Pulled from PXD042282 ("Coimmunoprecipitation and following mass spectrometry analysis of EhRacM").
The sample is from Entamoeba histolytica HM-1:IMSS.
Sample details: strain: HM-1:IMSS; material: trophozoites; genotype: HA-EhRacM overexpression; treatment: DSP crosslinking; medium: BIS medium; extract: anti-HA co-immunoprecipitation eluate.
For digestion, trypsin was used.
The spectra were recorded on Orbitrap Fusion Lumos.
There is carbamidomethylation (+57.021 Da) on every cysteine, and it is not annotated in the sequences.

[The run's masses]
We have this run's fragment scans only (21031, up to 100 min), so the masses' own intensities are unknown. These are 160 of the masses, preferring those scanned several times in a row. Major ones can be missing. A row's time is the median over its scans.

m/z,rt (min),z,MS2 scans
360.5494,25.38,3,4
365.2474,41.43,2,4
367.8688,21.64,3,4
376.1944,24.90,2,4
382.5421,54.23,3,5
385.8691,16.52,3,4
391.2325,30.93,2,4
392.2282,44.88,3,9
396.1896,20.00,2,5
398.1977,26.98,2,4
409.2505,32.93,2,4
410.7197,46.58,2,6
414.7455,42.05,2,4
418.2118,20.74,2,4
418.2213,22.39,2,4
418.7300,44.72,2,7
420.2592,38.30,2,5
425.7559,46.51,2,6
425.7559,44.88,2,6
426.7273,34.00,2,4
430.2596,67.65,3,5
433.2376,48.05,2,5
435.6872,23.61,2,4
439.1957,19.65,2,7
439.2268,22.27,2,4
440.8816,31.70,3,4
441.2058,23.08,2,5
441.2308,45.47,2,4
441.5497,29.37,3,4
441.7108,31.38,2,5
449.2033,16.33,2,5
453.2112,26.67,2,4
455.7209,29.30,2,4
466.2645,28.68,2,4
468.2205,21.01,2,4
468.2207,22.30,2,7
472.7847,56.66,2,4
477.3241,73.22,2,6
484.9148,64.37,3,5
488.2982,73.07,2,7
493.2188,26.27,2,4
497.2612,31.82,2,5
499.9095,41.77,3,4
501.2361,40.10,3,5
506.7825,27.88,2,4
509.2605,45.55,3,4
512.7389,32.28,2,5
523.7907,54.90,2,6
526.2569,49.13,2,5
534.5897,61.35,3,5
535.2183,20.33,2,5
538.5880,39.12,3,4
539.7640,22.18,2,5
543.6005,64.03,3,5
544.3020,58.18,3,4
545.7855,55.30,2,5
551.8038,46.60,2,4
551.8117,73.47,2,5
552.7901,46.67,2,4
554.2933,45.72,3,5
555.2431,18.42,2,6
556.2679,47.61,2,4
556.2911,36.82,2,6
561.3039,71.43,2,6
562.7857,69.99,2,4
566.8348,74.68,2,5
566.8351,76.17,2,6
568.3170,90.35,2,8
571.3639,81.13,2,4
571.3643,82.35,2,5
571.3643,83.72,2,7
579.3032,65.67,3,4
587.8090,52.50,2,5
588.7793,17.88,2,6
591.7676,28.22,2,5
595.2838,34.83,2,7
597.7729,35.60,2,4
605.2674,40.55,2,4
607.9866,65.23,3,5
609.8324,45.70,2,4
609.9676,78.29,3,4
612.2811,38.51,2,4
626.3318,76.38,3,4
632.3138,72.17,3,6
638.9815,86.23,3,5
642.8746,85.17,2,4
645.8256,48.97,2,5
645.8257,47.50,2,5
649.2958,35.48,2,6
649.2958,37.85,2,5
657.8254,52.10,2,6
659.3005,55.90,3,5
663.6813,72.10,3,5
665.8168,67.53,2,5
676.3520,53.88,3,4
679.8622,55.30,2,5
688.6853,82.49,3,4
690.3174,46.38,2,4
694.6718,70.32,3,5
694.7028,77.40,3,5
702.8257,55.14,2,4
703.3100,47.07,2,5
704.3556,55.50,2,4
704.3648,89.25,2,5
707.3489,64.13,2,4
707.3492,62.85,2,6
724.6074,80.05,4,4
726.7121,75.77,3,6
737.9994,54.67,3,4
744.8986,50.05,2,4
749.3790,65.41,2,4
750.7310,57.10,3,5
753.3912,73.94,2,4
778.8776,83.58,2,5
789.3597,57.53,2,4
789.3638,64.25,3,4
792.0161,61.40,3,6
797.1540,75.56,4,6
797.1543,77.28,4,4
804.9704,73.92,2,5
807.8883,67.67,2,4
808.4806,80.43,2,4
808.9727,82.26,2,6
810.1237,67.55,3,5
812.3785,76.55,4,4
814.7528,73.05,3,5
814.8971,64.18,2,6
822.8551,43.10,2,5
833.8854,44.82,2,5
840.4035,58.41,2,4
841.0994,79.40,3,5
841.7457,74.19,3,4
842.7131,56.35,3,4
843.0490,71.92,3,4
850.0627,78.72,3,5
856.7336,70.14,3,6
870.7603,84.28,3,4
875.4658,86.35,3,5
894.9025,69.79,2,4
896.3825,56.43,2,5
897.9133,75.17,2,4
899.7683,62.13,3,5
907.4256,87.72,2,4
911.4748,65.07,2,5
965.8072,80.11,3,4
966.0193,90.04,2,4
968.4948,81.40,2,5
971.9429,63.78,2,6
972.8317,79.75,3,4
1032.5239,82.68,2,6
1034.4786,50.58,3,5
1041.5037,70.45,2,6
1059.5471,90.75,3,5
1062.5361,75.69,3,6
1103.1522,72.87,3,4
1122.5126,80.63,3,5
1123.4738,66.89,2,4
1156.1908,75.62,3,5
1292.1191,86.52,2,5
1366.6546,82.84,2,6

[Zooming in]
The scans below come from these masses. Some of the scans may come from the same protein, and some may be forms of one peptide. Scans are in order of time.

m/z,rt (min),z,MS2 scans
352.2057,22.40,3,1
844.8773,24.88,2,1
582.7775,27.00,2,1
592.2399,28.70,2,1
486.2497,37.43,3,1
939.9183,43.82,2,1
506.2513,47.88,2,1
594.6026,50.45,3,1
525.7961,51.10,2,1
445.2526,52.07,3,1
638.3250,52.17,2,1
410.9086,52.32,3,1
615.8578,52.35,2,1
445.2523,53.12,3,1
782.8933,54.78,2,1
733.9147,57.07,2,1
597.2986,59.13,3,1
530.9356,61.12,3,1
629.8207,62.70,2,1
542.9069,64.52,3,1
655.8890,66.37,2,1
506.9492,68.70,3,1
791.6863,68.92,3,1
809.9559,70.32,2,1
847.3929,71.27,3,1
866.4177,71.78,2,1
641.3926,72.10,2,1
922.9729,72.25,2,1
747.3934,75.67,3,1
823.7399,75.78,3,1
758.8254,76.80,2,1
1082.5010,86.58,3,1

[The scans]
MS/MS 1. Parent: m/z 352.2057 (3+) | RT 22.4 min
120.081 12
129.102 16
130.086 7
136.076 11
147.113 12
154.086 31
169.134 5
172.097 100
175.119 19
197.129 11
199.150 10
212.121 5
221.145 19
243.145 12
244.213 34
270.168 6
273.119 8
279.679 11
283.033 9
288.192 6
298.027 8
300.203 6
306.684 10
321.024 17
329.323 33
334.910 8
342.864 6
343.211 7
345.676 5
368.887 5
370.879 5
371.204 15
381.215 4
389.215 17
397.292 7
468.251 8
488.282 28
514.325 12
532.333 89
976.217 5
Peaks accounted for:
| m/z | ion |
|---|---|
| 175.12 | y1 +R |
| 389.22 | y3 +VD |
| 488.28 | y4 +V |
| 243.15 | b2 +NK |
| 371.20 | b3 +Q |
| 468.25 | b4 +P |
| 273.12 | y2-NH3 |
| 343.21 | a3 |
Putative IDs: {"NKQPVVVDR": "95%"}
From: Chitinase domain-containing protein 1 (EHI_001880, C4M5K2)

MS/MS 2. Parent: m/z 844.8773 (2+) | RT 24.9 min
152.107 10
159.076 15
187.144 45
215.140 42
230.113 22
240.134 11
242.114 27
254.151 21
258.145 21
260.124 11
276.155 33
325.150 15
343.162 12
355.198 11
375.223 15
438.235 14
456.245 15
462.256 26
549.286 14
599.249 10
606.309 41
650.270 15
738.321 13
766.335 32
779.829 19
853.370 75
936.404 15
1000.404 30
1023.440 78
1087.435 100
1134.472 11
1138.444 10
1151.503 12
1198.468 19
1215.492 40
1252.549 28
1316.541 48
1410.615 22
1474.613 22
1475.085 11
Peaks accounted for:
| m/z | ion |
|---|---|
| 276.16 | y2 +EK |
| 375.22 | y3 +V |
| 462.26 | y4 +S |
| 549.29 | y5 +S |
| 606.31 | y6 +G |
| 766.34 | y7 +C |
| 853.37 | y8 +S |
| 1000.40 | y9 +M(+15.99) |
| 1087.44 | y10 +S |
| 1215.49 | y11 +Q |
| 1316.54 | y12 +T |
| 1474.61 | y14 +GT |
| 215.14 | b2 +LT |
| 258.15 | y2-H2O |
| 936.40 | y9-CH4SO |
| 1023.44 | y10-CH4SO |
| 1151.50 | y11-CH4SO |
| 1198.47 | y11-NH3 |
| 599.25 | y11-H2O²⁺ |
| 1252.55 | y12-CH4SO |
| 1410.62 | y14-CH4SO |
| 254.15 | b3-H2O |
| 355.20 | b4-H2O |
| 456.25 | b5-H2O |
| 187.14 | a2 |
| 159.08 | internal TG |
| 230.11 | internal TQ |
| 242.11 | internal TGT-H2O |
| 260.12 | internal TGT |
Putative IDs: {"LTGTTQSM(+15.99)SCGSSVEK": "99%"}
From: Uncharacterized protein (EHI_012340, C4LTM7)

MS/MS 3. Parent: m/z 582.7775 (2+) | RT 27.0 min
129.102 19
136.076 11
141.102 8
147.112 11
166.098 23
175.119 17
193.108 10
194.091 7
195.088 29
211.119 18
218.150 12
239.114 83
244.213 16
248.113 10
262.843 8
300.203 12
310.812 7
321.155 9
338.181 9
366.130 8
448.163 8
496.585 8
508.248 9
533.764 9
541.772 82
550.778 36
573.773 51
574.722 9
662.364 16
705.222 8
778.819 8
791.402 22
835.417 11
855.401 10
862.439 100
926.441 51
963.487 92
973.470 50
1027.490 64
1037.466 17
Peaks accounted for:
| m/z | ion |
|---|---|
| 175.12 | y1 +R |
| 338.18 | y2 +Y |
| 855.40 | y6 |
| 926.44 | y7 +A |
| 1027.49 | y8 +T |
| 239.11 | b2 +HT |
| 321.16 | y2-NH3 |
| 662.36 | y5-CH4SO |
| 791.40 | y6-CH4SO |
| 862.44 | y7-CH4SO |
| 963.49 | y8-CH4SO |
| 211.12 | a2 |
| 550.78 | parent-CH4SO²⁺ |
| 573.77 | parent-H2O²⁺ |
| 136.08 | imm(Y) |
Putative IDs: {"HTAEIQM(+15.99)YR": "99%"}
From: Uncharacterized protein (EHI_012340, C4LTM7)

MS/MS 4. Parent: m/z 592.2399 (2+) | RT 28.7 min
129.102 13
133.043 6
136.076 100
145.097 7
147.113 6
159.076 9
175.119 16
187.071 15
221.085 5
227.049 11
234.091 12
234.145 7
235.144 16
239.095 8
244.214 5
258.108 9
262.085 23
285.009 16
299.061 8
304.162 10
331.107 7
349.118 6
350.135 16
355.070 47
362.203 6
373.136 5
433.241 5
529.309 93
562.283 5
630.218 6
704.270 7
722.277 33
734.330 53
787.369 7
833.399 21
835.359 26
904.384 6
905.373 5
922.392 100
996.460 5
Peaks accounted for:
| m/z | ion |
|---|---|
| 175.12 | y1 +R |
| 304.16 | y2 +E |
| 722.28 | y5 +ECE |
| 835.36 | y6 +L |
| 922.39 | y7 +S |
| 262.09 | b2 +TC |
| 349.12 | b3 +S |
| 704.27 | y5-H2O |
| 904.38 | y7-H2O |
| 905.37 | y7-NH3 |
| 331.11 | b3-H2O |
| 234.09 | a2 |
| 133.04 | imm(C(cam)) |
Putative IDs: {"TCSLECEER": "99%"}
From: Uncharacterized protein (EHI_012340, C4LTM7)
Probable second peptide in the scan: DAYVGDEAQSK, 2+, precursor 591.77. Ions: y1 147.11, b2 187.07, y2 234.15, b3 350.14, y3 362.20, y4 433.24, y5 562.28, y7 734.33, y8 833.40, y9 996.46

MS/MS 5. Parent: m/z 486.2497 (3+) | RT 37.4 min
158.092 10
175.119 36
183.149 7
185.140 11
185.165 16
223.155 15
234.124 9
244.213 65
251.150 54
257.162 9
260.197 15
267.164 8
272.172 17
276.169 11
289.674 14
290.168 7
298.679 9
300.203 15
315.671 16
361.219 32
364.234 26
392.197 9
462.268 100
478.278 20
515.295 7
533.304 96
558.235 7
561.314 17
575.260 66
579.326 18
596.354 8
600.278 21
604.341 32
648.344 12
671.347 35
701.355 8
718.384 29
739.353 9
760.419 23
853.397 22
Peaks accounted for:
| m/z | ion |
|---|---|
| 175.12 | y1 +R |
| 361.22 | y3 +SV |
| 462.27 | y4 +T |
| 533.30 | y5 +A |
| 604.34 | y6 +A |
| 718.38 | y7 +N |
| 251.15 | b2 +LH |
| 364.23 | b3 +I |
| 478.28 | b4 +N |
| 579.33 | b5 +T |
| 290.17 | b5²⁺ |
| 739.35 | b6 +C |
| 853.40 | b7 +N |
| 158.09 | y1-NH3 |
| 257.16 | y2-NH3 |
| 515.30 | y5-H2O |
| 701.36 | y7-NH3 |
| 561.31 | b5-H2O |
| 223.16 | a2 |
Putative IDs: {"LHINTCNAATSVR": "99%"}
From: Uncharacterized protein (EHI_012340, C4LTM7)

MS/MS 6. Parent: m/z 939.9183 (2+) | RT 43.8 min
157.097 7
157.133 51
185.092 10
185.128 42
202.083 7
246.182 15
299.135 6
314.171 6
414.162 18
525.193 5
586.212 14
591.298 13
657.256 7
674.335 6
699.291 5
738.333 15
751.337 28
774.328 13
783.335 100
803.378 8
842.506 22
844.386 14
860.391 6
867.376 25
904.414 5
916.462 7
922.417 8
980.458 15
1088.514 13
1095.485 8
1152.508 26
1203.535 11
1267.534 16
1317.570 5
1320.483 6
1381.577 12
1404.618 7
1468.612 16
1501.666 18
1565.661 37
Peaks accounted for:
| m/z | ion |
|---|---|
| 246.18 | y2 +VK |
| 591.30 | y5 +SEE |
| 738.33 | y6 +M(+15.99) |
| 867.38 | y7 +E |
| 980.46 | y8 +I |
| 1095.49 | y9 +D |
| 1152.51 | y10 +G |
| 1267.53 | y11 +D |
| 1381.58 | y12 +N |
| 1468.61 | y13 +S |
| 1565.66 | y14 +P |
| 783.34 | y14²⁺ |
| 185.13 | b2 +AL |
| 314.17 | b3 +E |
| 674.34 | y6-CH4SO |
| 803.38 | y7-CH4SO |
| 916.46 | y8-CH4SO |
| 1088.51 | y10-CH4SO |
| 1203.54 | y11-CH4SO |
| 1404.62 | y13-CH4SO |
| 1501.67 | y14-CH4SO |
| 751.34 | y14-CH4SO²⁺ |
| 774.33 | y14-H2O²⁺ |
| 157.13 | a2 |
| 157.10 | internal PS-CO |
| 185.09 | internal PS |
| 202.08 | internal SN |
| 299.14 | internal PSN |
| 414.16 | internal PSND |
| 586.21 | internal PSNDGD |
Putative IDs: {"ALEPSNDGDIEM(+15.99)SEEVK": "99%"}
From: Transmembrane protein (EHI_069270, C4LWL5)

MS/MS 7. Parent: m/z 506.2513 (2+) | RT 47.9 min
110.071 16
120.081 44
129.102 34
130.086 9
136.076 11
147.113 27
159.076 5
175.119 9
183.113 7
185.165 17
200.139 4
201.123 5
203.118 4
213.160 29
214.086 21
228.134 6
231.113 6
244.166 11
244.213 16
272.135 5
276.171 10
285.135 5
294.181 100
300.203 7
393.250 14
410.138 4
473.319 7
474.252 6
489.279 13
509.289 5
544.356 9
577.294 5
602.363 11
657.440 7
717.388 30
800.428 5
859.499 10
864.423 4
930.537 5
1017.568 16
Peaks accounted for:
| m/z | ion |
|---|---|
| 175.12 | y1 +R |
| 489.28 | y4 +SIN |
| 602.36 | y5 +L |
| 717.39 | y6 +D |
| 864.42 | y7 +M(+15.99) |
| 410.14 | b3 +FM(+15.99)D |
| 272.14 | y2-NH3 |
| 800.43 | y7-CH4SO |
| 231.11 | b2-CH4SO |
| 474.25 | parent-CH4SO²⁺ |
| 120.08 | imm(F) |
Putative IDs: {"FM(+15.99)DLSINR": "99%"}
From: Leucine rich repeat / protein phosphatase 2C domain containing protein (EHI_167290, C4MAF8)
Probable second peptide in the scan: LNSSVSASDIAGLRK, 3+, precursor 506.62. Ions: y1 147.11, b2 228.13, y4 473.32, y5 544.36, y6 657.44, y8 859.50, y9 930.54, y10 1017.57

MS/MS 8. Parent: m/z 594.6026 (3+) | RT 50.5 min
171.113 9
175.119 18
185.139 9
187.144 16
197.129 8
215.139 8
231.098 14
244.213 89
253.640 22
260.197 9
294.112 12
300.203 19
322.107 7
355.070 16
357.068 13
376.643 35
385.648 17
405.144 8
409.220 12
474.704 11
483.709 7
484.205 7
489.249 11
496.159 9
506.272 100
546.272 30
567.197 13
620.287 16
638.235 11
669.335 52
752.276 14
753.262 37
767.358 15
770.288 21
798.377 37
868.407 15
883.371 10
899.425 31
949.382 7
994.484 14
Peaks accounted for:
| m/z | ion |
|---|---|
| 175.12 | y1 +R |
| 409.22 | y3 +SF |
| 506.27 | y4 +P |
| 253.64 | y4²⁺ |
| 669.34 | y5 +Y |
| 798.38 | y6 +E |
| 899.43 | y7 +T |
| 770.29 | b7 |
| 385.65 | b7²⁺ |
| 883.37 | b8 +I |
| 489.25 | y4-NH3 |
| 496.16 | b4-NH3 |
| 567.20 | b5-NH3 |
| 638.24 | b6-NH3 |
| 752.28 | b7-H2O |
| 753.26 | b7-NH3 |
| 376.64 | b7-H2O²⁺ |
| 483.71 | b9-H2O²⁺ |
| 484.21 | b9-NH3²⁺ |
| 187.14 | internal IT-CO |
| 197.13 | internal IT-H2O |
| 215.14 | internal IT |
| 231.10 | internal TE |
Putative IDs: {"QCSHAADITEYPSFR": "99%"}
From: Uncharacterized protein (EHI_012340, C4LTM7)

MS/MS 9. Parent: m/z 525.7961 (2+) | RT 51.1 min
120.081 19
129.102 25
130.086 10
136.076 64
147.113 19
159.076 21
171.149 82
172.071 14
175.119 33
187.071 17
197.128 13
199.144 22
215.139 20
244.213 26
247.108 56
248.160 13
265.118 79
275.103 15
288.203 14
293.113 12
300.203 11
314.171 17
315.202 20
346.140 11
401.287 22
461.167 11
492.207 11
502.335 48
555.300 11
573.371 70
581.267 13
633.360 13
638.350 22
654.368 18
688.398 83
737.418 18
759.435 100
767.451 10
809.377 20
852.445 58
Peaks accounted for:
| m/z | ion |
|---|---|
| 147.11 | y1 +K |
| 248.16 | y2 +T |
| 638.35 | y6 |
| 737.42 | y7 +V |
| 852.45 | y8 +D |
| 199.14 | b2 +VV |
| 314.17 | b3 +D |
| 129.10 | y1-H2O |
| 130.09 | y1-NH3 |
| 171.15 | a2 |
| 136.08 | imm(Y) |
Putative IDs: {"VVDVGGYITK": "99%"}
From: Leucine rich repeat / protein phosphatase 2C domain containing protein (EHI_167290, C4MAF8)

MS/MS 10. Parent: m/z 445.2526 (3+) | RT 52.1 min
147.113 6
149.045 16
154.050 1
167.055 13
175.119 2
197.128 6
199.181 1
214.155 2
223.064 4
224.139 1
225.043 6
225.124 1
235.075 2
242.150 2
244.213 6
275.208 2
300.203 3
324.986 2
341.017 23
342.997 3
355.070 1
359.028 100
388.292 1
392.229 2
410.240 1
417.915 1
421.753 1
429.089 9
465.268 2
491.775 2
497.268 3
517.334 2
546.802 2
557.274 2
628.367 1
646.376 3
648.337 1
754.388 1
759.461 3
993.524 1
Peaks accounted for:
| m/z | ion |
|---|---|
| 147.11 | y1 +K |
| 275.21 | y2 +K |
| 388.29 | y3 +L |
| 517.33 | y4 +E |
| 646.38 | y5 +E |
| 759.46 | y6 +L |
| 993.52 | y8 +SM(+15.99) |
| 497.27 | y8²⁺ |
| 546.80 | y9²⁺ +V |
| 242.15 | b2 +QL |
| 628.37 | y5-H2O |
| 465.27 | y8-CH4SO²⁺ |
| 224.14 | b2-H2O |
| 225.12 | b2-NH3 |
| 410.24 | b4-H2O |
| 557.27 | b5-H2O |
| 214.16 | a2 |
Putative IDs: {"QLVSM(+15.99)LEELKK": "90%"}
From: Chitinase domain-containing protein 1 (EHI_001880, C4M5K2)

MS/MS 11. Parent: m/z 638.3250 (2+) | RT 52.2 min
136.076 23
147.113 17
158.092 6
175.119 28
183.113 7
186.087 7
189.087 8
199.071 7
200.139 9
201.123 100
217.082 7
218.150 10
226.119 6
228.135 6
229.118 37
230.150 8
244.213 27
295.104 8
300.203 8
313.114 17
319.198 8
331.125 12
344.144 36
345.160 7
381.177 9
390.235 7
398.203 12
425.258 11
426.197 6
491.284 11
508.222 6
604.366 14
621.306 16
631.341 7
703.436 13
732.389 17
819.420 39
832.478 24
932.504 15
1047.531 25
Peaks accounted for:
| m/z | ion |
|---|---|
| 147.11 | y1 +K |
| 631.34 | y5 |
| 732.39 | y6 +T |
| 819.42 | y7 +S |
| 932.50 | y8 +L |
| 1047.53 | y9 +D |
| 229.12 | b2 +DL |
| 344.14 | b3 +D |
| 201.12 | a2 |
| 189.09 | internal ST |
Putative IDs: {"DLDLSTNQIEK": "99%"}
From: Leucine rich repeat / protein phosphatase 2C domain containing protein (EHI_167290, C4MAF8)

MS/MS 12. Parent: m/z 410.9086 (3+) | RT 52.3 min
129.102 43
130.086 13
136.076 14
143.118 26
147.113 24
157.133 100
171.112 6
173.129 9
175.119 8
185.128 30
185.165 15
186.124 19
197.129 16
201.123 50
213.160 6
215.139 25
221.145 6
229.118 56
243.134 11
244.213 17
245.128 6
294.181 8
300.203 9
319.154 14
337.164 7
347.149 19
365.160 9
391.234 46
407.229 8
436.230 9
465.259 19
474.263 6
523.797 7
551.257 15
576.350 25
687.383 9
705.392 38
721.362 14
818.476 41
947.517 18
Peaks accounted for:
| m/z | ion |
|---|---|
| 147.11 | y1 +K |
| 294.18 | y2 +F |
| 391.23 | y3 +P |
| 576.35 | y5 +GK |
| 705.39 | y6 +E |
| 818.48 | y7 +I |
| 947.52 | y8 +E |
| 474.26 | y8²⁺ |
| 523.80 | y9²⁺ +V |
| 185.13 | b2 +AL |
| 129.10 | y1-H2O |
| 130.09 | y1-NH3 |
| 687.38 | y6-H2O |
| 465.26 | y8-H2O²⁺ |
| 157.13 | a2 |
| 185.17 | internal LV-CO |
| 186.12 | internal GK |
| 201.12 | internal VE-CO |
| 213.16 | internal LV |
| 215.14 | internal EI-CO |
| 229.12 | internal VE |
| 243.13 | internal EI |
| 245.13 | internal PF |
Putative IDs: {"ALVEIEGKPFK": "99%"}
From: Pyrophosphate--fructose 6-phosphate 1-phosphotransferase (EHI_000730, C4LZC2)

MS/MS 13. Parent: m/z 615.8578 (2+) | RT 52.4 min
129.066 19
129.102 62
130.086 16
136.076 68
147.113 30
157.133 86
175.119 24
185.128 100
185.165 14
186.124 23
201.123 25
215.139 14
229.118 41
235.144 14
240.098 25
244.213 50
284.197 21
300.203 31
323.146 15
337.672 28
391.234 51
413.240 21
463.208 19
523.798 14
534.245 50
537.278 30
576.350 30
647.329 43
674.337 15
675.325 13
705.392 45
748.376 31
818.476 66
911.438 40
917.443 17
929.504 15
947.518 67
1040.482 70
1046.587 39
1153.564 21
The same neutral mass as scan 12, at another charge and at about the same time. The peaks in common include that scan's b2, y1, y3, y5, y6, y7, y8 and y9²⁺.
Peaks accounted for:
| m/z | ion |
|---|---|
| 147.11 | y1 +K |
| 391.23 | y3 +PF |
| 576.35 | y5 +GK |
| 705.39 | y6 +E |
| 818.48 | y7 +I |
| 947.52 | y8 +E |
| 1046.59 | y9 +V |
| 523.80 | y9²⁺ |
| 185.13 | b2 +AL |
| 284.20 | b3 +V |
| 413.24 | b4 +E |
| 129.10 | y1-H2O |
| 130.09 | y1-NH3 |
| 929.50 | y8-H2O |
| 157.13 | a2 |
| 186.12 | internal GK |
| 201.12 | internal VE-CO |
| 229.12 | internal VE |
Putative IDs: {"ALVEIEGKPFK": "99%"}
From: Pyrophosphate--fructose 6-phosphate 1-phosphotransferase (EHI_000730, C4LZC2)
Probable second peptide in the scan: QQIANHIEYTLACQR, 3+, precursor 615.64. Ions: y1 175.12, y3 463.21, y4 534.25, y5 647.33, y6 748.38, y7 911.44, y8 1040.48, y9 1153.56

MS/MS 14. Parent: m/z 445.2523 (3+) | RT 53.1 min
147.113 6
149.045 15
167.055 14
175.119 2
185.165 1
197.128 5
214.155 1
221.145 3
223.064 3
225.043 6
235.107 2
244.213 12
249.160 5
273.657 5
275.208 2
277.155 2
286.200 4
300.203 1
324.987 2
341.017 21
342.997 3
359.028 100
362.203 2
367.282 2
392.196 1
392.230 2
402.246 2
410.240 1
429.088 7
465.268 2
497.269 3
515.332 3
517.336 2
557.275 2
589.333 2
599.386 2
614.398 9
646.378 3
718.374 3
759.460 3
Same precursor as scan 10. Shared peaks include that scan's y1, y2, y4, y5, y6 and y8²⁺.
Peaks accounted for:
| m/z | ion |
|---|---|
| 147.11 | y1 +K |
| 275.21 | y2 +K |
| 517.34 | y4 +EL |
| 646.38 | y5 +E |
| 759.46 | y6 +L |
| 497.27 | y8²⁺ +SM(+15.99) |
| 465.27 | y8-CH4SO²⁺ |
| 410.24 | b4-H2O |
| 557.28 | b5-H2O |
| 214.16 | a2 |
Putative IDs: {"QLVSM(+15.99)LEELKK": "90%"}
From: Chitinase domain-containing protein 1 (EHI_001880, C4M5K2)

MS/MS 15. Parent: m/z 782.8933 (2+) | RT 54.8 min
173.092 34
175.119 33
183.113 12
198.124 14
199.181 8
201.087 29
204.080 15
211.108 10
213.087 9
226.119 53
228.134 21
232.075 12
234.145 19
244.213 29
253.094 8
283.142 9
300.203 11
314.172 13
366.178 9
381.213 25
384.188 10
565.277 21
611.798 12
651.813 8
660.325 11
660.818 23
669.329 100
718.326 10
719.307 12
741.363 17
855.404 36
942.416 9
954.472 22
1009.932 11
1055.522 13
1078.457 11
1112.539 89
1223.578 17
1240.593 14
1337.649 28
Peaks accounted for:
| m/z | ion |
|---|---|
| 234.15 | y2 +SK |
| 381.21 | y3 +F |
| 741.36 | y6 +SCI |
| 855.40 | y7 +N |
| 954.47 | y8 +V |
| 1055.52 | y9 +T |
| 1112.54 | y10 +G |
| 1240.59 | y11 +Q |
| 1337.65 | y12 +P |
| 669.33 | y12²⁺ |
| 228.13 | b2 +IN |
| 1223.58 | y11-NH3 |
| 611.80 | y11-H2O²⁺ |
| 660.33 | y12-H2O²⁺ |
| 660.82 | y12-NH3²⁺ |
| 211.11 | b2-NH3 |
| 198.12 | internal PQ-CO |
| 226.12 | internal PQ |
| 283.14 | internal PQG |
| 384.19 | internal PQGT |
Putative IDs: {"INPQGTVNSCIFSK": "99%"}
From: Uncharacterized protein (EHI_012340, C4LTM7)

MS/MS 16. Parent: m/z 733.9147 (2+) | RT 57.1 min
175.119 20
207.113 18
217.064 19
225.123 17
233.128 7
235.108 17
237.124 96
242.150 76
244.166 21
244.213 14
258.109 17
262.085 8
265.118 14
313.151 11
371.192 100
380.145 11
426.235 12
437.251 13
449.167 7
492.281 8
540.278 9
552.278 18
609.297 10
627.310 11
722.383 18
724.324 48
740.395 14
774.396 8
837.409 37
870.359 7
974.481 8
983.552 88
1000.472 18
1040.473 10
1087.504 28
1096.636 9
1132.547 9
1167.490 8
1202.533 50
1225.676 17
Peaks accounted for:
| m/z | ion |
|---|---|
| 244.17 | y2 +PK |
| 983.55 | y9 |
| 492.28 | y9²⁺ |
| 1096.64 | y10 +I |
| 1225.68 | y11 +E |
| 242.15 | b2 +IQ |
| 371.19 | b3 +E |
| 225.12 | b2-NH3 |
| 313.15 | internal PSQ |
| 426.24 | internal IPSQ |
| 540.28 | internal PSQIN |
| 627.31 | internal PSQINS |
Putative IDs: {"IQEIPSQINSIPK": "90%"}
From: Leucine rich repeat / protein phosphatase 2C domain containing protein (EHI_167290, C4MAF8)

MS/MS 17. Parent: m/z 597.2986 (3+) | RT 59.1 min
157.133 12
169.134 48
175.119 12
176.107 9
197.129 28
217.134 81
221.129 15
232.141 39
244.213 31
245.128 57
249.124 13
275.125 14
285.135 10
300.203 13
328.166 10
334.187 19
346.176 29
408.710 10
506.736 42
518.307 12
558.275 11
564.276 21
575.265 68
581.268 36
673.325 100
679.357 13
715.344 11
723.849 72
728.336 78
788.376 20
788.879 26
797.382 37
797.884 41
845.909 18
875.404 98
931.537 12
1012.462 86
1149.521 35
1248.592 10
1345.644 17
Peaks accounted for:
| m/z | ion |
|---|---|
| 175.12 | y1 +R |
| 232.14 | y2 +G |
| 581.27 | y5 +GYE |
| 728.34 | y6 +F |
| 875.40 | y7 +F |
| 1012.46 | y8 +H |
| 506.74 | y8²⁺ |
| 1149.52 | y9 +H |
| 575.27 | y9²⁺ |
| 1248.59 | y10 +V |
| 1345.64 | y11 +P |
| 673.33 | y11²⁺ |
| 723.85 | y12²⁺ +T |
| 797.38 | y13²⁺ +F |
| 845.91 | y14²⁺ +P |
| 564.28 | y14³⁺ |
| 197.13 | b2 +VP |
| 788.38 | y13-H2O²⁺ |
| 169.13 | a2 |
| 217.13 | internal PF-CO |
| 221.13 | internal FT-CO |
| 245.13 | internal PF |
| 249.12 | internal FT |
| 275.13 | internal HH |
| 285.14 | internal HF |
| 328.17 | internal PFT-H2O |
| 334.19 | internal PVH |
| 346.18 | internal PFT |
| 679.36 | internal PFTPVH |
| 788.88 | y13-H2O²⁺+i |
| 797.88 | y13²⁺+i |
Putative IDs: {"VPFTPVHHFFGYEGR": "99%"}
From: Pyrophosphate--fructose 6-phosphate 1-phosphotransferase (EHI_000730, C4LZC2)

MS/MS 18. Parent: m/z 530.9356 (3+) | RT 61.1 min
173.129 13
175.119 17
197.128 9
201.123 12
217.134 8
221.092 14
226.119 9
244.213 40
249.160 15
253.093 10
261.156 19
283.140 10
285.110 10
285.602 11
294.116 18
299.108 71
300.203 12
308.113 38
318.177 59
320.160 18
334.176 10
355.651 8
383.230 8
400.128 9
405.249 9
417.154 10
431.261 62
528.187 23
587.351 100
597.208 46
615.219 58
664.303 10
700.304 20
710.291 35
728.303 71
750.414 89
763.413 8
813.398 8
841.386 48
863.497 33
Peaks accounted for:
| m/z | ion |
|---|---|
| 261.16 | y2 +NK |
| 318.18 | y3 +G |
| 431.26 | y4 +I |
| 587.35 | y6 +GV |
| 750.41 | y7 +Y |
| 863.50 | y8 +L |
| 253.09 | b2 +HD |
| 400.13 | b3 +M(+15.99) |
| 528.19 | b4 +Q |
| 615.22 | b5 +S |
| 308.11 | b5²⁺ |
| 728.30 | b6 +L |
| 841.39 | b7 +L |
| 597.21 | b5-H2O |
| 299.11 | b5-H2O²⁺ |
| 664.30 | b6-CH4SO |
| 710.29 | b6-H2O |
| 355.65 | b6-H2O²⁺ |
| 700.30 | a6 |
| 813.40 | a7 |
| 173.13 | internal SL-CO |
| 201.12 | internal SL |
| 221.09 | internal YG |
| 320.16 | internal YGV |
| 334.18 | internal LYG |
Putative IDs: {"HDM(+15.99)QSLLYGVIGNK": "99%"}
From: Uncharacterized protein (EHI_012340, C4LTM7)

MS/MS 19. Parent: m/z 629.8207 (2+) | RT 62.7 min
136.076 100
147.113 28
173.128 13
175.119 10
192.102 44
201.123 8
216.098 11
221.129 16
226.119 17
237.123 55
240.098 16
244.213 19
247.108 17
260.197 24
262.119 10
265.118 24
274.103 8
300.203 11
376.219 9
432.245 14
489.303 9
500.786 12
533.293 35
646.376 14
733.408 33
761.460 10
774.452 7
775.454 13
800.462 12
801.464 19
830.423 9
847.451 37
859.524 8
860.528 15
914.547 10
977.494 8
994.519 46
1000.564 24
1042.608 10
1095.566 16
Peaks accounted for:
| m/z | ion |
|---|---|
| 147.11 | y1 +K |
| 260.20 | y2 +L |
| 432.25 | y4 +GD |
| 533.29 | y5 +T |
| 646.38 | y6 +I |
| 733.41 | y7 +S |
| 847.45 | y8 +N |
| 994.52 | y9 +F |
| 1095.57 | y10 +T |
| 265.12 | b2 +YT |
| 830.42 | y8-NH3 |
| 977.49 | y9-NH3 |
| 247.11 | b2-H2O |
| 237.12 | a2 |
| 173.13 | internal SI-CO |
| 201.12 | internal SI |
| 262.12 | internal FN |
| 274.10 | internal TGD |
| 136.08 | imm(Y) |
Putative IDs: {"YTFNSITGDLK": "99%"}
From: Chitinase domain-containing protein 1 (EHI_001880, C4M5K2)

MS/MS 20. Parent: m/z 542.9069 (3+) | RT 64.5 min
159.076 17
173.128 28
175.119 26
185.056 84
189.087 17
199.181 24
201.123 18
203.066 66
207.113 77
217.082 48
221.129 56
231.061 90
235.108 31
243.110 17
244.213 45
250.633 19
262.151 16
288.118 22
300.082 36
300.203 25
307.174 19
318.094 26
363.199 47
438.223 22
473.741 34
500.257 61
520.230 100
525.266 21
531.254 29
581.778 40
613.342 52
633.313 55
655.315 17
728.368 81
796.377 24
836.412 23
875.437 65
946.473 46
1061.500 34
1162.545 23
Peaks accounted for:
| m/z | ion |
|---|---|
| 175.12 | y1 +R |
| 262.15 | y2 +S |
| 363.20 | y3 +T |
| 500.26 | y4 +H |
| 250.63 | y4²⁺ |
| 613.34 | y5 +L |
| 307.17 | y5²⁺ |
| 728.37 | y6 +D |
| 875.44 | y7 +F |
| 438.22 | y7²⁺ |
| 946.47 | y8 +A |
| 473.74 | y8²⁺ |
| 1061.50 | y9 +D |
| 531.25 | y9²⁺ |
| 1162.55 | y10 +T |
| 581.78 | y10²⁺ |
| 655.32 | y11²⁺ +F |
| 231.06 | b2 +DD |
| 318.09 | b3 +S |
| 300.08 | b3-H2O |
| 203.07 | a2 |
| 189.09 | internal TS |
| 207.11 | internal SF-CO |
| 217.08 | internal TD |
| 235.11 | internal SF |
| 288.12 | internal TDA |
Putative IDs: {"DDSFTDAFDLHTSR": "99%"}
From: Uncharacterized protein (EHI_012340, C4LTM7)

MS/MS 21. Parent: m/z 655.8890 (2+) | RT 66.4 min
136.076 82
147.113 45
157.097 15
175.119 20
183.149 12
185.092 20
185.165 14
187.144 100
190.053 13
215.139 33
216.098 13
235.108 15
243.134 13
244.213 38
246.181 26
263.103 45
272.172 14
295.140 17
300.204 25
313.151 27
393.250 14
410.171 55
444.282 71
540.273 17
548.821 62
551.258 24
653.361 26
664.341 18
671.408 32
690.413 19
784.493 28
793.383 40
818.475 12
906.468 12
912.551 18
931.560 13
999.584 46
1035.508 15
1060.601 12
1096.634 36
Peaks accounted for:
| m/z | ion |
|---|---|
| 147.11 | y1 +K |
| 444.28 | y4 +PSL |
| 671.41 | y6 +NI |
| 784.49 | y7 +I |
| 912.55 | y8 +Q |
| 999.58 | y9 +S |
| 1096.63 | y10 +P |
| 548.82 | y10²⁺ |
| 215.14 | b2 +TL |
| 187.14 | a2 |
| 157.10 | internal PS-CO |
| 185.09 | internal PS |
| 216.10 | internal SQ |
| 295.14 | internal PSQ-H2O |
| 313.15 | internal PSQ |
| 653.36 | internal PSQINI |
Putative IDs: {"TLPSQINIPSLK": "99%"}
From: Leucine rich repeat / protein phosphatase 2C domain containing protein (EHI_167290, C4MAF8)

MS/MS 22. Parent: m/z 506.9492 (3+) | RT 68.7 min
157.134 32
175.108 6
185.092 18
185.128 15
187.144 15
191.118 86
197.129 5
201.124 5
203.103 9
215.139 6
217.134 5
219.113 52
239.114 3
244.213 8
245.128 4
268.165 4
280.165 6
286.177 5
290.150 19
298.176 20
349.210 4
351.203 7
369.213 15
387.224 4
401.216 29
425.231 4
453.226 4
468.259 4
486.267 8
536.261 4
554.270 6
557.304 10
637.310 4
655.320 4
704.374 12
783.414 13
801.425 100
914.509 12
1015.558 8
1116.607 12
Peaks accounted for:
| m/z | ion |
|---|---|
| 349.21 | y3 +TTK |
| 175.11 | y3²⁺ |
| 486.27 | y4 +H |
| 557.30 | y5 +A |
| 704.37 | y6 +F |
| 801.43 | y7 +P |
| 401.22 | y7²⁺ |
| 914.51 | y8 +L |
| 1015.56 | y9 +T |
| 1116.61 | y10 +T |
| 219.11 | b2 +AF |
| 290.15 | b3 +A |
| 468.26 | y4-H2O |
| 783.41 | y7-H2O |
| 191.12 | a2 |
| 157.13 | internal AI-CO |
| 185.09 | internal TT-H2O |
| 185.13 | internal AI |
| 187.14 | internal IT-CO |
| 197.13 | internal IT-H2O |
| 203.10 | internal TT |
| 215.14 | internal IT |
| 217.13 | internal PF-CO |
| 239.11 | internal HT |
| 245.13 | internal PF |
| 268.17 | internal AIT-H2O |
| 286.18 | internal AIT |
| 387.22 | internal AITT |
| 453.23 | internal PFAH |
| 554.27 | internal PFAHT |
| 655.32 | internal PFAHTT |
Putative IDs: {"AFAITTLPFAHTTK": "99%"}
From: Uncharacterized protein (EHI_012340, C4LTM7)

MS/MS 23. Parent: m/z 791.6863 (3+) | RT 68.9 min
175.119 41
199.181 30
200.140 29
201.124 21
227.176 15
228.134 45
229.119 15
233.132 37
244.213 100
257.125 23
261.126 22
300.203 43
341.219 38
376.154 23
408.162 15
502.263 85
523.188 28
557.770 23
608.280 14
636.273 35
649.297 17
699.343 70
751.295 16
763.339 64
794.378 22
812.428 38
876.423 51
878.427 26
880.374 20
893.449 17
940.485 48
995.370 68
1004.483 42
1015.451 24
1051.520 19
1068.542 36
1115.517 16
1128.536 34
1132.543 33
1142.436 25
Peaks accounted for:
| m/z | ion |
|---|---|
| 175.12 | y1 +R |
| 502.26 | y4 +PTE |
| 649.30 | y5 +M(+15.99) |
| 763.34 | y6 +N |
| 876.42 | y7 +I |
| 1004.48 | y8 +Q |
| 1132.54 | y9 +Q |
| 408.16 | b3 +M(+31.99)LM |
| 523.19 | b4 +D |
| 636.27 | b5 +I |
| 751.30 | b6 +D |
| 995.37 | b8 +ED |
| 1142.44 | b9 +F |
| 699.34 | y6-CH4SO |
| 812.43 | y7-CH4SO |
| 940.49 | y8-CH4SO |
| 1068.54 | y9-CH4SO |
| 1115.52 | y9-NH3 |
| 557.77 | y9-H2O²⁺ |
| 608.28 | a5 |
| 200.14 | internal VQ-CO |
| 201.12 | internal DI-CO |
| 228.13 | internal VQ |
| 229.12 | internal DI |
| 257.13 | internal QQ |
Putative IDs: {"M(+31.99)LMDIDEDFVQQINM(+15.99)PTER": "55%", "MLM(+31.99)DIDEDFVQQINM(+15.99)PTER": "30%"}
From: Transmembrane protein (EHI_069270, C4LWL5)

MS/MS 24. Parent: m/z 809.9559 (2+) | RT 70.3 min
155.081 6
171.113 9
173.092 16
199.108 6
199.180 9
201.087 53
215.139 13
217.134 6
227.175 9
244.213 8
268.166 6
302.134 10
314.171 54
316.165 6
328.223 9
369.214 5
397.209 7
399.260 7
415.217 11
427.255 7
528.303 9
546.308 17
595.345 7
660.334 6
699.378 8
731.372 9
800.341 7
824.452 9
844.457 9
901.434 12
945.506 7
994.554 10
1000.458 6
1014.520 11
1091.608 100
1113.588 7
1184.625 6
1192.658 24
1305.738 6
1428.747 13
Peaks accounted for:
| m/z | ion |
|---|---|
| 595.35 | y5 |
| 824.45 | y7 +TQ |
| 994.55 | y9 +GL |
| 1091.61 | y10 +P |
| 546.31 | y10²⁺ |
| 1192.66 | y11 +T |
| 1305.74 | y12 +L |
| 201.09 | b2 +AE |
| 314.17 | b3 +L |
| 427.26 | b4 +L |
| 528.30 | b5 +T |
| 173.09 | a2 |
| 399.26 | a4 |
| 155.08 | internal PG |
| 171.11 | internal GL |
| 199.11 | internal TP |
| 199.18 | internal LL-CO |
| 215.14 | internal LT |
| 227.18 | internal LL |
| 268.17 | internal PGL |
| 328.22 | internal LLT |
| 369.21 | internal LTPG |
| 660.33 | internal PGLTQY |
Putative IDs: {"AELLTPGLTQYALTK": "99%"}
From: Uncharacterized protein (EHI_012340, C4LTM7)

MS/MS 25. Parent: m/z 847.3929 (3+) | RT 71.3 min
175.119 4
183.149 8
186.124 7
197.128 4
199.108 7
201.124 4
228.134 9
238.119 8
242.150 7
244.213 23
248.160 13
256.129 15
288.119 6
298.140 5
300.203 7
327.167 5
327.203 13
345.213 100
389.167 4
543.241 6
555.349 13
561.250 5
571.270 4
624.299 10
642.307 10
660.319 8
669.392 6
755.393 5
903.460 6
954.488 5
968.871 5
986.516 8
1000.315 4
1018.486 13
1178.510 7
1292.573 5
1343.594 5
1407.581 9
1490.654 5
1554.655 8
Peaks accounted for:
| m/z | ion |
|---|---|
| 248.16 | y2 +TK |
| 345.21 | y3 +P |
| 555.35 | y5 +PI |
| 669.39 | y6 +N |
| 903.46 | y8 +SM(+15.99) |
| 1018.49 | y9 +D |
| 1178.51 | y10 +C |
| 1407.58 | y12 +DN |
| 1554.66 | y13 +F |
| 561.25 | b6 |
| 660.32 | b7 +V |
| 986.52 | b10 +INV |
| 327.20 | y3-H2O |
| 954.49 | y9-CH4SO |
| 1343.59 | y12-CH4SO |
| 1490.65 | y13-CH4SO |
| 256.13 | b3-H2O |
| 327.17 | b4-H2O |
| 543.24 | b6-H2O |
| 642.31 | b7-H2O |
| 755.39 | b8-H2O |
| 199.11 | internal PT |
| 201.12 | internal TV |
| 228.13 | internal IN |
| 288.12 | internal TAD |
| 389.17 | internal TTAD |
Putative IDs: {"ATTADTVINVFDNCDSM(+15.99)NPIPTK": "99%"}
From: Uncharacterized protein (EHI_012340, C4LTM7)

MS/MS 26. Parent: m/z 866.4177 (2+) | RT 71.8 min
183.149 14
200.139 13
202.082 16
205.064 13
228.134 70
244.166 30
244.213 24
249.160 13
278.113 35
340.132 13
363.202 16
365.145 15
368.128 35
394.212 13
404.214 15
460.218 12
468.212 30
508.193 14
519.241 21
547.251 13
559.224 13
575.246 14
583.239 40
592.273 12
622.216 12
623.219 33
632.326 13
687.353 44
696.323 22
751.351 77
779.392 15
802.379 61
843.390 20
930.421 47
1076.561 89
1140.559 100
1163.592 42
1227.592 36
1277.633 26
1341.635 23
Peaks accounted for:
| m/z | ion |
|---|---|
| 468.21 | y4 |
| 583.24 | y5 +D |
| 696.32 | y6 +I |
| 843.39 | y7 +F |
| 930.42 | y8 +S |
| 1140.56 | y10 +PI |
| 1227.59 | y11 +S |
| 1341.64 | y12 +N |
| 228.13 | b3 +GGI |
| 592.27 | b6 +YNS |
| 404.21 | y4-CH4SO |
| 519.24 | y5-CH4SO |
| 632.33 | y6-CH4SO |
| 779.39 | y7-CH4SO |
| 1076.56 | y10-CH4SO |
| 1163.59 | y11-CH4SO |
| 1277.63 | y12-CH4SO |
| 575.25 | b6-NH3 |
| 200.14 | a3 |
| 365.15 | internal YNS |
Putative IDs: {"GGIYNSPISFIDSSM(+15.99)K": "99%"}
From: Chitinase domain-containing protein 1 (EHI_001880, C4M5K2)

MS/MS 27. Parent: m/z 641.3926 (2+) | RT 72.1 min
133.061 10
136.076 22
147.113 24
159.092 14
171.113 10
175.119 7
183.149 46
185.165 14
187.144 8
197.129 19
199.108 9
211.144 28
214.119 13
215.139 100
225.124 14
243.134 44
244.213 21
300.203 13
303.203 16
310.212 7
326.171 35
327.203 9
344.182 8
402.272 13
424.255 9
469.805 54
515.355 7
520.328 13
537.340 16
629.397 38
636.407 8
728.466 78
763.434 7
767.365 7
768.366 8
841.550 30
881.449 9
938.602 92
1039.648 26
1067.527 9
Peaks accounted for:
| m/z | ion |
|---|---|
| 147.11 | y1 +K |
| 303.20 | y3 +GV |
| 402.27 | y4 +V |
| 515.36 | y5 +L |
| 629.40 | y6 +N |
| 728.47 | y7 +V |
| 841.55 | y8 +I |
| 938.60 | y9 +P |
| 469.81 | y9²⁺ |
| 1039.65 | y10 +T |
| 520.33 | y10²⁺ |
| 243.13 | b2 +EI |
| 344.18 | b3 +T |
| 225.12 | b2-H2O |
| 326.17 | b3-H2O |
| 215.14 | a2 |
| 171.11 | internal TP-CO |
| 183.15 | internal PI-CO |
| 199.11 | internal TP |
| 211.14 | internal PI |
| 214.12 | internal VN |
| 310.21 | internal PIV |
| 327.20 | internal IVN |
| 424.26 | internal PIVN |
| 537.34 | internal PIVNL |
| 636.41 | internal PIVNLV |
Putative IDs: {"EITPIVNLVGVK": "99%"}
From: Leucine rich repeat / protein phosphatase 2C domain containing protein (EHI_167290, C4MAF8)

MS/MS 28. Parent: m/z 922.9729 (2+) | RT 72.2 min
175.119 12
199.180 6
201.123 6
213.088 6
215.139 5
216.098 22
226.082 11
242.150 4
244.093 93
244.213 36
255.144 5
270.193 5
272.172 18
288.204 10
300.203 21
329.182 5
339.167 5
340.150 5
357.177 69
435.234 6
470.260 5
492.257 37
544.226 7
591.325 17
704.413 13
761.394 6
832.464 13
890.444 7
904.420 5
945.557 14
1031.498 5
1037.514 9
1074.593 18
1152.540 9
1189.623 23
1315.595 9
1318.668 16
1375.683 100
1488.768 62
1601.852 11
Peaks accounted for:
| m/z | ion |
|---|---|
| 175.12 | y1 +R |
| 272.17 | y2 +P |
| 435.23 | y3 +Y |
| 492.26 | y4 +G |
| 591.33 | y5 +V |
| 704.41 | y6 +I |
| 832.46 | y7 +Q |
| 945.56 | y8 +L |
| 1074.59 | y9 +E |
| 1189.62 | y10 +D |
| 1318.67 | y11 +E |
| 1375.68 | y12 +G |
| 1488.77 | y13 +I |
| 1601.85 | y14 +I |
| 244.09 | b2 +NE |
| 357.18 | b3 +I |
| 470.26 | b4 +I |
| 255.14 | y2-NH3 |
| 226.08 | b2-H2O |
| 339.17 | b3-H2O |
| 340.15 | b3-NH3 |
| 216.10 | a2 |
| 329.18 | a3 |
| 242.15 | internal LQ |
Putative IDs: {"NEIIGEDELQIVGYPR": "99%"}
From: Chitinase domain-containing protein 1 (EHI_001880, C4M5K2)

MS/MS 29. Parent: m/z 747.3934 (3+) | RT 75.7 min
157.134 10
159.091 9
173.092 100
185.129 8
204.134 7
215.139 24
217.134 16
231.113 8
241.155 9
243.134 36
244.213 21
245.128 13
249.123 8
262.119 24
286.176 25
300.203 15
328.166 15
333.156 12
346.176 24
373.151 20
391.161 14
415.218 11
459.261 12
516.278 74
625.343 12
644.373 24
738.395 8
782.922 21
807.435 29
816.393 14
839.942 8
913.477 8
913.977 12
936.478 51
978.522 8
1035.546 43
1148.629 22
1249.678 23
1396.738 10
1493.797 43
Peaks accounted for:
| m/z | ion |
|---|---|
| 204.13 | y2 +GK |
| 516.28 | y5 +PNT |
| 644.37 | y6 +K |
| 807.44 | y7 +Y |
| 936.48 | y8 +E |
| 1035.55 | y9 +V |
| 1148.63 | y10 +L |
| 1249.68 | y11 +T |
| 625.34 | y11²⁺ |
| 1396.74 | y12 +F |
| 1493.80 | y13 +P |
| 782.92 | y14²⁺ +A |
| 839.94 | y15²⁺ +N |
| 913.48 | y16²⁺ +F |
| 173.09 | b2 +TA |
| 286.18 | b3 +L |
| 415.22 | b4 +E |
| 738.40 | y13-H2O²⁺ |
| 157.13 | internal AL-CO |
| 185.13 | internal AL |
| 215.14 | internal TL |
| 217.13 | internal PF-CO |
| 231.11 | internal FT-H2O |
| 243.13 | internal LE |
| 245.13 | internal PF |
| 249.12 | internal FT |
| 262.12 | internal FN |
| 328.17 | internal PFT-H2O |
| 333.16 | internal FNA |
| 346.18 | internal PFT |
| 373.15 | internal EFN-H2O |
| 391.16 | internal EFN |
| 459.26 | internal PFTL |
| 913.98 | y16²⁺+i |
Putative IDs: {"TALEFNAPFTLVEYKPNTGK": "99%"}
From: Uncharacterized protein (EHI_012340, C4LTM7)

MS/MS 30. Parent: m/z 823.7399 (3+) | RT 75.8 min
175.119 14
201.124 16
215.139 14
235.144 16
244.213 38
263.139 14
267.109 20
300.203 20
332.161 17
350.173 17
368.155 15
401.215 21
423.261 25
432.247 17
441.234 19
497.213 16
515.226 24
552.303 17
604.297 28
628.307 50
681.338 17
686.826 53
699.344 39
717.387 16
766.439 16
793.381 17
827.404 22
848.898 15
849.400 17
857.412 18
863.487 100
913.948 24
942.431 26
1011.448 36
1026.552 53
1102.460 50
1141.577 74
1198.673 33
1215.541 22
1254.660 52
Peaks accounted for:
| m/z | ion |
|---|---|
| 423.26 | y3 +YIK |
| 552.30 | y4 +E |
| 766.44 | y6 +TL |
| 863.49 | y7 +P |
| 432.25 | y7²⁺ |
| 1026.55 | y8 +Y |
| 1141.58 | y9 +D |
| 1254.66 | y10 +I |
| 267.11 | b2 +EH |
| 368.16 | b3 +T |
| 515.23 | b4 +F |
| 628.31 | b5 +I |
| 699.34 | b6 +A |
| 350.17 | b6²⁺ |
| 827.40 | b7 +Q |
| 942.43 | b8 +D |
| 1102.46 | b9 +C |
| 1215.54 | b10 +I |
| 497.21 | b4-H2O |
| 681.34 | b6-H2O |
| 215.14 | internal TL |
| 441.23 | internal PTLE |
| 604.30 | internal PTLEY |
Putative IDs: {"EHTFIAQDCIIDYPTLEYIK": "99%"}
From: Chitinase domain-containing protein 1 (EHI_001880, C4M5K2)

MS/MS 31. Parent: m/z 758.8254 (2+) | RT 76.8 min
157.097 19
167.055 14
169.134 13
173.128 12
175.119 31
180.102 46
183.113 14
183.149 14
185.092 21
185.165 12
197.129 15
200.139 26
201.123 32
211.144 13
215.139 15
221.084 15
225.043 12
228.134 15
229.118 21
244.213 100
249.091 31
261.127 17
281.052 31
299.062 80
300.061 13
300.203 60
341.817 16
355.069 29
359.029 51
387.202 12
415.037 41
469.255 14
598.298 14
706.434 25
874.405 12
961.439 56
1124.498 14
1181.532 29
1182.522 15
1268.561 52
Peaks accounted for:
| m/z | ion |
|---|---|
| 175.12 | y1 +R |
| 469.26 | y3 +FF |
| 598.30 | y4 +E |
| 874.41 | y6 +FE |
| 961.44 | y7 +S |
| 1124.50 | y8 +Y |
| 1181.53 | y9 +G |
| 1268.56 | y10 +S |
| 249.09 | b2 +M(+15.99)T |
| 185.09 | b2-CH4SO |
Putative IDs: {"M(+15.99)TSGYSFEEFFR": "99%"}
From: Uncharacterized protein (EHI_081920, C4M5T4)

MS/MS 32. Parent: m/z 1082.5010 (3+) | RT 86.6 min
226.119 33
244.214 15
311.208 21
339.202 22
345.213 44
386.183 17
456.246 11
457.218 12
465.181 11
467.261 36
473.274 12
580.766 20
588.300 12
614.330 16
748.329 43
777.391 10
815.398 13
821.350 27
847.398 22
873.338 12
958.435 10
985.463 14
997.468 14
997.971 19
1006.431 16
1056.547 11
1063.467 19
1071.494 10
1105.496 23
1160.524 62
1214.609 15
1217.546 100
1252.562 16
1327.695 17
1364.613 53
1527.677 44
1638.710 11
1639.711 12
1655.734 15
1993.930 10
Peaks accounted for:
| m/z | ion |
|---|---|
| 345.21 | y3 +PTK |
| 473.27 | y4 +Q |
| 588.30 | y5 +D |
| 748.33 | y6 +C |
| 847.40 | y7 +V |
| 1063.47 | y9 +SE |
| 1160.52 | y10 +P |
| 580.77 | y10²⁺ |
| 1217.55 | y11 +G |
| 1364.61 | y12 +F |
| 1527.68 | y13 +Y |
| 1655.73 | y14 +Q |
| 1993.93 | y18 |
| 997.47 | y18²⁺ |
| 386.18 | b3 +AQW |
| 457.22 | b4 +A |
| 1006.43 | b9 |
| 1105.50 | b10 +V |
| 1252.56 | b11 +F |
| 456.25 | y4-NH3 |
| 958.44 | y8-H2O |
| 1638.71 | y14-NH3 |
| 226.12 | internal QP |
| 339.20 | internal PGAI |
| 467.26 | internal PGAIQ |
| 997.97 | y18²⁺+i |
| 1639.71 | y14-NH3+i |
Putative IDs: {"AQWASAEDFVFPGAIQYFGPSEVCDQPTK": "99%"}
From: Pyrophosphate--fructose 6-phosphate 1-phosphotransferase (EHI_000730, C4LZC2)

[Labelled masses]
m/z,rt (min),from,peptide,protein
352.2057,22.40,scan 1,NKQPVVVDR,Chitinase domain-containing protein 1 (C4M5K2)
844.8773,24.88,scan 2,LTGTTQSM(+15.99)SCGSSVEK,Uncharacterized protein (C4LTM7)
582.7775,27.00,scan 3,HTAEIQM(+15.99)YR,Uncharacterized protein (C4LTM7)
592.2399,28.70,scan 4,TCSLECEER,Uncharacterized protein (C4LTM7)
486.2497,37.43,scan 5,LHINTCNAATSVR,Uncharacterized protein (C4LTM7)
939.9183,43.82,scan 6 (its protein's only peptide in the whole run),ALEPSNDGDIEM(+15.99)SEEVK,Transmembrane protein (C4LWL5) (rests on one peptide)
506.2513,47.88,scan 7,FM(+15.99)DLSINR,Leucine rich repeat / protein phosphatase 2C domain containing protein (C4MAF8)
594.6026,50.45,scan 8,QCSHAADITEYPSFR,Uncharacterized protein (C4LTM7)
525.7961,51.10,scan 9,VVDVGGYITK,Leucine rich repeat / protein phosphatase 2C domain containing protein (C4MAF8)
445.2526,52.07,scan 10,QLVSM(+15.99)LEELKK,Chitinase domain-containing protein 1 (C4M5K2)
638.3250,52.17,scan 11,DLDLSTNQIEK,Leucine rich repeat / protein phosphatase 2C domain containing protein (C4MAF8)
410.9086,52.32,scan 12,ALVEIEGKPFK,EHI_000730
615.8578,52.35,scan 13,ALVEIEGKPFK,EHI_000730
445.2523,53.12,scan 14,QLVSM(+15.99)LEELKK,Chitinase domain-containing protein 1 (C4M5K2)
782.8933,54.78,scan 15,INPQGTVNSCIFSK,Uncharacterized protein (C4LTM7)
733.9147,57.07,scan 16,IQEIPSQINSIPK,Leucine rich repeat / protein phosphatase 2C domain containing protein (C4MAF8)
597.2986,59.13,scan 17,VPFTPVHHFFGYEGR,EHI_000730
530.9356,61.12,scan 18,HDM(+15.99)QSLLYGVIGNK,Uncharacterized protein (C4LTM7)
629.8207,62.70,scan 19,YTFNSITGDLK,Chitinase domain-containing protein 1 (C4M5K2)
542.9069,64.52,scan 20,DDSFTDAFDLHTSR,Uncharacterized protein (C4LTM7)
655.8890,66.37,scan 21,TLPSQINIPSLK,Leucine rich repeat / protein phosphatase 2C domain containing protein (C4MAF8)
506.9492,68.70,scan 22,AFAITTLPFAHTTK,Uncharacterized protein (C4LTM7)
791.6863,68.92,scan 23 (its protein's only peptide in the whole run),M(+31.99)LMDIDEDFVQQINM(+15.99)PTER (site uncertain),Transmembrane protein (C4LWL5) (rests on one peptide)
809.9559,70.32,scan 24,AELLTPGLTQYALTK,Uncharacterized protein (C4LTM7)
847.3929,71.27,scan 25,ATTADTVINVFDNCDSM(+15.99)NPIPTK,Uncharacterized protein (C4LTM7)
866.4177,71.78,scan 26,GGIYNSPISFIDSSM(+15.99)K,Chitinase domain-containing protein 1 (C4M5K2)
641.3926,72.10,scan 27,EITPIVNLVGVK,Leucine rich repeat / protein phosphatase 2C domain containing protein (C4MAF8)
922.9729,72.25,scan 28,NEIIGEDELQIVGYPR,Chitinase domain-containing protein 1 (C4M5K2)
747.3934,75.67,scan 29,TALEFNAPFTLVEYKPNTGK,Uncharacterized protein (C4LTM7)
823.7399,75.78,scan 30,EHTFIAQDCIIDYPTLEYIK,Chitinase domain-containing protein 1 (C4M5K2)
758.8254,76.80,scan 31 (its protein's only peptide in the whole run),M(+15.99)TSGYSFEEFFR,Uncharacterized protein (C4M5T4) (rests on one peptide)
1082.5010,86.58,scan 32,AQWASAEDFVFPGAIQYFGPSEVCDQPTK,EHI_000730

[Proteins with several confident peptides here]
- Scans 1, 10, 14, 19, 26, 28 and 30: 6 peptides of Chitinase domain-containing protein 1 (EHI_001880, C4M5K2). These scans cover residues 85-111, 150-160, 199-214, 237-245 and 267-286 of its 315 residues.
- Scans 2, 3, 4, 5, 8, 15, 18, 20, 22, 24, 25 and 29: 12 peptides of Uncharacterized protein (EHI_012340, C4LTM7). These scans cover residues 153-167, 203-225, 280-309, 397-410, 418-431, 474-491, 536-555, 673-687, 702-715 and 737-749 of its 883 residues.
- Scans 6 and 23: 2 peptides of Transmembrane protein (EHI_069270, C4LWL5). These scans cover residues 5-21 and 152-170 of its 487 residues.
- Scans 7, 9, 11, 16, 21 and 27: 6 peptides of Leucine rich repeat / protein phosphatase 2C domain containing protein (EHI_167290, C4MAF8). These scans cover residues 41-53, 66-77, 123-130, 496-518 and 755-764 of its 861 residues.
- Scans 12, 13, 17 and 32: 3 peptides of Pyrophosphate--fructose 6-phosphate 1-phosphotransferase (EHI_000730, C4LZC2). These scans cover residues 409-423, 494-504 and 511-539 of its 546 residues.